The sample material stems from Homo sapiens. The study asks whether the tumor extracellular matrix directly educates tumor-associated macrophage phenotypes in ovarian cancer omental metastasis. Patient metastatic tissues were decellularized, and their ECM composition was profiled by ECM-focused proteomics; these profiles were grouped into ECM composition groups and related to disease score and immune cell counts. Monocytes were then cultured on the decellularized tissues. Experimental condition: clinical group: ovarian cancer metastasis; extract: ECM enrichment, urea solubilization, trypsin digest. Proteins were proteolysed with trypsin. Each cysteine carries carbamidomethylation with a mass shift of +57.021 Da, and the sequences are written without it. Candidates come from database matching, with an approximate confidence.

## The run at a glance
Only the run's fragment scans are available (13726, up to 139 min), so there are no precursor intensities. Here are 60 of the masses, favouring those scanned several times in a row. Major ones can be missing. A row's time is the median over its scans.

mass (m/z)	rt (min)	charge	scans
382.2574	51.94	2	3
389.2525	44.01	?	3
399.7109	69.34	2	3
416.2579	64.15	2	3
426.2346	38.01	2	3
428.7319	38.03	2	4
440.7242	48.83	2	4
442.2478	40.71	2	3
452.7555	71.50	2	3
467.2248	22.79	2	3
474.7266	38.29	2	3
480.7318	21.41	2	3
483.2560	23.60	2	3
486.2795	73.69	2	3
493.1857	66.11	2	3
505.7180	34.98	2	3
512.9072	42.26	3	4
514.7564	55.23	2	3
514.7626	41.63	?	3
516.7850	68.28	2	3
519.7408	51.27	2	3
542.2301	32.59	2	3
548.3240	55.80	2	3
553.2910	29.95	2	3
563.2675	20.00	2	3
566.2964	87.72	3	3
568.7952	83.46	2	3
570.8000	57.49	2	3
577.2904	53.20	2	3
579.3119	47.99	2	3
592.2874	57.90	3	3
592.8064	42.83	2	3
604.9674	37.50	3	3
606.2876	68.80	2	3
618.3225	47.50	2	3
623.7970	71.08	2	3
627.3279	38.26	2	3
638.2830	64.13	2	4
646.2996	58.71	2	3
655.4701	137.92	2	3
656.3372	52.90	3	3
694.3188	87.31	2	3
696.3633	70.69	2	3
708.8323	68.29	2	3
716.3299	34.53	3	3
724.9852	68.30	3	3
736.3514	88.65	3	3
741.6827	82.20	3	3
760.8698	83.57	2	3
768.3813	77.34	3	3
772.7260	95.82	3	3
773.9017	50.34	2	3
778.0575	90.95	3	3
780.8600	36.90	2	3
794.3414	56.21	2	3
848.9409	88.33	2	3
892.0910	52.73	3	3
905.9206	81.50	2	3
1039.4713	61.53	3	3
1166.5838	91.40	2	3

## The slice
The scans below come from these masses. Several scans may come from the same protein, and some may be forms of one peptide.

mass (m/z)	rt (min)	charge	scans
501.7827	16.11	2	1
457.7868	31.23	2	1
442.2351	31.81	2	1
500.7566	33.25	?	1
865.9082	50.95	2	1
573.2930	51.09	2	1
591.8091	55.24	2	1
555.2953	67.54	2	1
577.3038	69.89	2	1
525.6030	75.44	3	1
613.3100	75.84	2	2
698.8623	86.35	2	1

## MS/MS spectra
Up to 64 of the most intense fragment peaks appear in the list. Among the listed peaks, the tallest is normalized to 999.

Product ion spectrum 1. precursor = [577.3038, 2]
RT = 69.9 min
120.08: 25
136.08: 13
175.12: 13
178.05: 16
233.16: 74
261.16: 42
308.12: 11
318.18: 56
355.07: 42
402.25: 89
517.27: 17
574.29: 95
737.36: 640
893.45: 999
Interpreted peaks: 120.08 = imm F, 136.08 = imm Y, 175.12 = y1, 233.16 = a2, 261.16 = b2, 318.18 = b3, 402.25 = y3, 517.27 = y4, 574.29 = y5, 737.36 = y6, 893.45 = y8
Proposed peptides:
1. LFGVYGDVQR [confident, 99%]
Source protein: Polypyrimidine tract-binding protein 1 (PTBP1, P26599) (or a close relative)

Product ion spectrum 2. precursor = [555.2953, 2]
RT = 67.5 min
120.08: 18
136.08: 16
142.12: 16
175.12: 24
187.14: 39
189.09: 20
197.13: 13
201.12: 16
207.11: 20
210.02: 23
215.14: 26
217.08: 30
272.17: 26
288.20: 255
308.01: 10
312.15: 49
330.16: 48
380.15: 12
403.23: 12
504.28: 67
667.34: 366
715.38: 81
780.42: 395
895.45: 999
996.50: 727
Interpreted peaks: 136.08 = imm Y, 175.12 = y1, 187.14 = a2, 189.09 = internal TD-28, 197.13 = b2-18, 215.14 = b2, 217.08 = internal TD, 288.20 = y2, 312.15 = b3-18, 330.16 = b3, 403.23 = y3, 504.28 = y4, 667.34 = y5, 780.42 = y6, 895.45 = y7, 996.50 = y8
Proposed peptides:
1. ITDLYTDLR [confident, 99%]
Source protein: Spectrin beta chain, non-erythrocytic 1 (SPTBN1, Q01082)

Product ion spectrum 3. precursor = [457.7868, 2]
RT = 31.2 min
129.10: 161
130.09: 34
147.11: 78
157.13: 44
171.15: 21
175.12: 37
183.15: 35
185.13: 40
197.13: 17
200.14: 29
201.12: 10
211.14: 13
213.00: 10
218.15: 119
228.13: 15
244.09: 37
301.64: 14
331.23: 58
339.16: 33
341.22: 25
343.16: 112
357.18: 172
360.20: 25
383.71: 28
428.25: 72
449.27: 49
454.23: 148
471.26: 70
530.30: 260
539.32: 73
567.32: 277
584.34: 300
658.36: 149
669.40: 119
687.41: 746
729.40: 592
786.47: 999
Interpreted peaks: 129.10 = y1-18, 130.09 = y1-17, 147.11 = y1, 157.13 = internal IA-28, 185.13 = internal IA, 200.14 = y2-18, 201.12 = y2-17, 211.14 = b2-17, 218.15 = y2, 228.13 = internal NL, 244.09 = internal EN, 331.23 = y3, 339.16 = internal ENL-18, 341.22 = internal NLI, 343.16 = internal VEN, 357.18 = internal ENL, 449.27 = precursor-17(2+), 454.23 = b4-17, 471.26 = b4, 567.32 = b5-17, 584.34 = b5, 687.41 = y6, 786.47 = y7
Proposed peptides:
1. KVENLIAK [confident, 99%]
Source protein: Laminin subunit beta-1 (LAMB1, P07942)

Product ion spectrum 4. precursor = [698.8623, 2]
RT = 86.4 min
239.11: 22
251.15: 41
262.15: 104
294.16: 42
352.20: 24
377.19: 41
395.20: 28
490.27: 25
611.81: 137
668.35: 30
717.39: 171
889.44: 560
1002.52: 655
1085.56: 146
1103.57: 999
Interpreted peaks: 239.11 = internal HT, 262.15 = y2, 294.16 = b2, 352.20 = internal HTL, 377.19 = b3-18, 395.20 = b3, 717.39 = y6, 889.44 = y8, 1002.52 = y9, 1085.56 = y10-18, 1103.57 = y10
Proposed peptides:
1. [+43.0058]-LHTLGDNLLDSR [likely, 80%]
Source protein: Laminin subunit beta-1 (LAMB1, P07942), if the peptide is right

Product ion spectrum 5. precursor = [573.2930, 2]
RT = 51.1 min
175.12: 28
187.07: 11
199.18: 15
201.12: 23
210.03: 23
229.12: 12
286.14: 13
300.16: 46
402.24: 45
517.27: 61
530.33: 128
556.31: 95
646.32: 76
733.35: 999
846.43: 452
Interpreted peaks: 175.12 = y1, 187.07 = b2, 201.12 = internal IS, 229.12 = internal DL, 300.16 = b3, 402.24 = y3, 517.27 = y4, 646.32 = y5, 733.35 = y6, 846.43 = y7
Proposed peptides:
1. ADLISEDVQR [confident, 99%]
Source protein: Rho guanine nucleotide exchange factor 1 (ARHGEF1, Q92888)

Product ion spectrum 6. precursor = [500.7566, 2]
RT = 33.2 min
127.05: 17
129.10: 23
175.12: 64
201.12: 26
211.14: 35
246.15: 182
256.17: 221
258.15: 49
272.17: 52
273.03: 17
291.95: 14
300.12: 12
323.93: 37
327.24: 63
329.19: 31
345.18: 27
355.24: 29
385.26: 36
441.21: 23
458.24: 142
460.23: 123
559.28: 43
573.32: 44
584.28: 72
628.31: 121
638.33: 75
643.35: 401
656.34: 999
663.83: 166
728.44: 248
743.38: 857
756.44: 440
Interpreted peaks: 127.05 = b2-18, 175.12 = y1, 201.12 = internal LS, 246.15 = y2, 258.15 = b3, 345.18 = b4, 441.21 = y4-17, 458.24 = y4, 559.28 = y5, 638.33 = y6-18, 656.34 = y6, 743.38 = y7
Proposed peptides:
1. SGLSPTPDAR [confident, 99%]
Source protein: Sialoadhesin (SIGLEC1, Q9BZZ2)

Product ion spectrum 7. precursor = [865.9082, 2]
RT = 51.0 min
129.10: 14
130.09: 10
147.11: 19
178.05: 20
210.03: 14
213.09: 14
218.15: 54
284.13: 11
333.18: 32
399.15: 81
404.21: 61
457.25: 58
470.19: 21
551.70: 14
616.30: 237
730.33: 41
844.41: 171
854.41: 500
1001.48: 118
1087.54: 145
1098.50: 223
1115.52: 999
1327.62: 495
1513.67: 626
Interpreted peaks: nothing assigned
Proposed peptides: unassigned

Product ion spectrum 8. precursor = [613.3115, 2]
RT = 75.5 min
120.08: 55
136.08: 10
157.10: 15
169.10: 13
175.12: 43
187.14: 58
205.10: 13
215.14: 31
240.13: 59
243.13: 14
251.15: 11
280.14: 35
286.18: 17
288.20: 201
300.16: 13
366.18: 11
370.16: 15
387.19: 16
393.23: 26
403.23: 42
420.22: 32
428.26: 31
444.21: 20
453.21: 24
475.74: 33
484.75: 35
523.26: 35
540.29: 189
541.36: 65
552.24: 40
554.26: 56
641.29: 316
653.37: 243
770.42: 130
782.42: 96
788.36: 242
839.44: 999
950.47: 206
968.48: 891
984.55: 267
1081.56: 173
Interpreted peaks: 175.12 = y1, 215.14 = internal LE-28, 240.13 = b2-18, 243.13 = internal LE, 251.15 = internal LH, 288.20 = y2, 300.16 = internal LEG, 366.18 = internal LHD, 387.19 = b3, 403.23 = y3, 420.22 = y7(2+), 444.21 = b4, 475.74 = y8-18(2+), 484.75 = y8(2+), 523.26 = y4-17, 540.29 = y4, 653.37 = y5, 782.42 = y6, 839.44 = y7, 950.47 = y8-18, 968.48 = y8, 1081.56 = y9
Proposed peptides:
1. [+43.0058]-TLEGELHDLR [probable, 85%]
Source protein: Prelamin-A/C (LMNA, P02545)

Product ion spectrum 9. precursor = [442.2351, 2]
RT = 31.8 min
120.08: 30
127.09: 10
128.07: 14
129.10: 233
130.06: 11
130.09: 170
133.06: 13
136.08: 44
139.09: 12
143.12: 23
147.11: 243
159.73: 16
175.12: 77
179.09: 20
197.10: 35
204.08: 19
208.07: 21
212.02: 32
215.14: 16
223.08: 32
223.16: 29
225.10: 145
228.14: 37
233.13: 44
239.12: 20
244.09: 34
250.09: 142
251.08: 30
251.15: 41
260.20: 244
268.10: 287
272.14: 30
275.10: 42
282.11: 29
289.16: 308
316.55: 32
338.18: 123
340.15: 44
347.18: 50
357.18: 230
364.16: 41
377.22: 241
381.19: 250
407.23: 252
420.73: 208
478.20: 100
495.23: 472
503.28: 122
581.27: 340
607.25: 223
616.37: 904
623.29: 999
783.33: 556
Interpreted peaks: 129.10 = y1-18, 130.09 = y1-17, 147.11 = y1, 223.16 = internal HL-28, 228.14 = internal LN, 239.12 = b4-18(2+), 244.09 = internal NE, 250.09 = b2-18, 251.15 = internal HL, 260.20 = y2, 268.10 = b2, 357.18 = internal LNE, 377.22 = y6(2+), 381.19 = b3, 478.20 = b4-17, 495.23 = b4, 503.28 = y4, 607.25 = b5-17, 616.37 = y5
Proposed peptides:
1. [+43.0058]-SHLNEIK [probable, 90%]
Source protein: Mast cell carboxypeptidase A (CPA3, P15088)

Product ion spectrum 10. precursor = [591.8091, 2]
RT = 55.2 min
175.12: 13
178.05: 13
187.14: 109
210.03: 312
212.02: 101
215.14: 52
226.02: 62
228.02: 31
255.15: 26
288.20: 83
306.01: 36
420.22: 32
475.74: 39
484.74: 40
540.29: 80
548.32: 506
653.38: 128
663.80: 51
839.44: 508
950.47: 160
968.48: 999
Against scan 8, the neutral mass is about 43.00 Da lighter. Shared peaks include scan 8's y1, y2, y4, y5, y7, y7(2+), y8 and y8(2+).
Interpreted peaks: 175.12 = y1, 187.14 = a2, 215.14 = b2, 288.20 = y2, 420.22 = y7(2+), 475.74 = y8-18(2+), 484.74 = y8(2+), 540.29 = y4, 653.38 = y5, 839.44 = y7, 950.47 = y8-18, 968.48 = y8
Proposed peptides:
1. TLEGELHDLR [confident, 99%]
Source protein: Prelamin-A/C (LMNA, P02545)

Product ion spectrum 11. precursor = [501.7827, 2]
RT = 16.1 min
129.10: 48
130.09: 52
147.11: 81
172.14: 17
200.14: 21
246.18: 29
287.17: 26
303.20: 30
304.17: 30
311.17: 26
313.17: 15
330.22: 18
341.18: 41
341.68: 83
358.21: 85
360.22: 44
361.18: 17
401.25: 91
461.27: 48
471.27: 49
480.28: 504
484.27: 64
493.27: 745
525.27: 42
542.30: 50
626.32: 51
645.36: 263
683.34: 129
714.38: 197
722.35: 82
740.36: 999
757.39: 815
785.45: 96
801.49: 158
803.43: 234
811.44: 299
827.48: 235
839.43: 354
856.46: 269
Interpreted peaks: 129.10 = y1-18, 130.09 = y1-17, 147.11 = y1, 172.14 = internal AK-28, 200.14 = internal AK, 246.18 = y2, 313.17 = b7-18(2+), 330.22 = a4, 341.18 = b4-17, 358.21 = b4, 360.22 = y3, 461.27 = y4, 493.27 = precursor-17(2+), 525.27 = b6-17, 542.30 = b6, 626.32 = b7-17, 645.36 = y6, 740.36 = b8-17, 757.39 = b8, 839.43 = b9-17, 856.46 = b9
Proposed peptides:
1. GAKTPSTNVK [confident, 98%]
Source protein: Palladin (PALLD, Q8WX93)

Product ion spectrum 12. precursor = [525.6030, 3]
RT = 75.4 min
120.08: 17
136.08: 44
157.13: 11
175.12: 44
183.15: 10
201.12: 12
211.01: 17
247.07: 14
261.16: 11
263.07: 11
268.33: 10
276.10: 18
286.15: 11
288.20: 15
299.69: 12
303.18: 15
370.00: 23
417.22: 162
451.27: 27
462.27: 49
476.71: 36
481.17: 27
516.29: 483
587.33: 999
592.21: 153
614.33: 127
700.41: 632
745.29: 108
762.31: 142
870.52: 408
Interpreted peaks: 175.12 = y1, 263.07 = b2, 286.15 = y2-17, 303.18 = y2, 417.22 = y3, 516.29 = y4, 587.33 = y5, 592.21 = b5, 700.41 = y6, 745.29 = b7-17, 762.31 = b7, 870.52 = y8
Proposed peptides:
1. N[+0.9840]M[+15.9949]SNQLGLLAVNQR [probable, 90%]
Source protein: Myeloperoxidase (MPO, P05164)

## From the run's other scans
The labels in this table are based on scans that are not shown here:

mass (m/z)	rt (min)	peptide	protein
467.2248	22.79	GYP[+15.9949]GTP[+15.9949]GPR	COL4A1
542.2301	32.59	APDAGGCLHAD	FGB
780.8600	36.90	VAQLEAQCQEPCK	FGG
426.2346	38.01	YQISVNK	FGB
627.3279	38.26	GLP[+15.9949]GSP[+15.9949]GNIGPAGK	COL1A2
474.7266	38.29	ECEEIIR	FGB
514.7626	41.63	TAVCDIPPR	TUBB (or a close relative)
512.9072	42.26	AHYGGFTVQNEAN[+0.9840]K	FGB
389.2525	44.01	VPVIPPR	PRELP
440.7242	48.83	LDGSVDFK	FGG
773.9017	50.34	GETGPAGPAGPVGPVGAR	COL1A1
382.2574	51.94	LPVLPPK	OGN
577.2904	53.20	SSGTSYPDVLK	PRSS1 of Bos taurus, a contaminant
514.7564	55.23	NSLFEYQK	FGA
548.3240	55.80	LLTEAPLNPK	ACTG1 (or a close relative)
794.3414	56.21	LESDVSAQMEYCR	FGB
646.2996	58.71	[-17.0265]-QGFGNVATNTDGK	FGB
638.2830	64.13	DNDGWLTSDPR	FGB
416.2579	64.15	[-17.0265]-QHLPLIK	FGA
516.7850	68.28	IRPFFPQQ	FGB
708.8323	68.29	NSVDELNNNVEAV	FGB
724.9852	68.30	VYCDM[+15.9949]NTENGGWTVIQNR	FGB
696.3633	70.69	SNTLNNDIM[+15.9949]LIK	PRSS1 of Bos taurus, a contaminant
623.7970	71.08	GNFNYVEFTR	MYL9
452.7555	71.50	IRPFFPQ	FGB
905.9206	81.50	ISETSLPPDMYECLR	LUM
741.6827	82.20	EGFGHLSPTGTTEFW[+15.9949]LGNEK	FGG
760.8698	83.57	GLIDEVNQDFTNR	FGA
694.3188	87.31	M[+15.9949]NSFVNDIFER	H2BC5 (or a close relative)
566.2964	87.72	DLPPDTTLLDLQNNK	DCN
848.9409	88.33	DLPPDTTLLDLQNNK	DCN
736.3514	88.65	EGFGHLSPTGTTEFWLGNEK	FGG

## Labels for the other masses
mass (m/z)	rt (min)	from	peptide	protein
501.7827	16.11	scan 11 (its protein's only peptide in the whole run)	GAKTPSTNVK	PALLD (rests on one peptide)
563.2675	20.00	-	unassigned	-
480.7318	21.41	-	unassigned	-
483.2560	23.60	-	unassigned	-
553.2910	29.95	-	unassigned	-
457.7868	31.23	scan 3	KVENLIAK	LAMB1
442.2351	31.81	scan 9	[+43.0058]-SHLNEIK	CPA3
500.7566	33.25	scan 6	SGLSPTPDAR	SIGLEC1
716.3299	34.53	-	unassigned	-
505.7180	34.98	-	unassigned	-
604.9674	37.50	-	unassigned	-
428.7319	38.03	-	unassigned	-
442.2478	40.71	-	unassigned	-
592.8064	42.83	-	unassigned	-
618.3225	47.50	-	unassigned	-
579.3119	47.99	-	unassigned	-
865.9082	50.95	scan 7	unassigned	-
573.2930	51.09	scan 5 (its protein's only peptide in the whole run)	ADLISEDVQR	ARHGEF1 (rests on one peptide)
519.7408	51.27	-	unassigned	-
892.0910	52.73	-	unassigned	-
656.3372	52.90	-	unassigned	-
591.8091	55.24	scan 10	TLEGELHDLR	LMNA
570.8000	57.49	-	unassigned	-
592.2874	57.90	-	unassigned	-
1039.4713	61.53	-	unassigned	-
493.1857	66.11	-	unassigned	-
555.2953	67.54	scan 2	ITDLYTDLR	SPTBN1
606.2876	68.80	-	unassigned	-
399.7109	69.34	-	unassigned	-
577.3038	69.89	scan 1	LFGVYGDVQR	PTBP1 (or a close relative)
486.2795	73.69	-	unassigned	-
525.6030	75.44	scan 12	N[+0.9840]M[+15.9949]SNQLGLLAVNQR	MPO
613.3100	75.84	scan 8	[+43.0058]-TLEGELHDLR	LMNA
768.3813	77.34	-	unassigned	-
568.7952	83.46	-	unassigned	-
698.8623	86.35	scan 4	[+43.0058]-LHTLGDNLLDSR (uncertain)	LAMB1, if the peptide is right
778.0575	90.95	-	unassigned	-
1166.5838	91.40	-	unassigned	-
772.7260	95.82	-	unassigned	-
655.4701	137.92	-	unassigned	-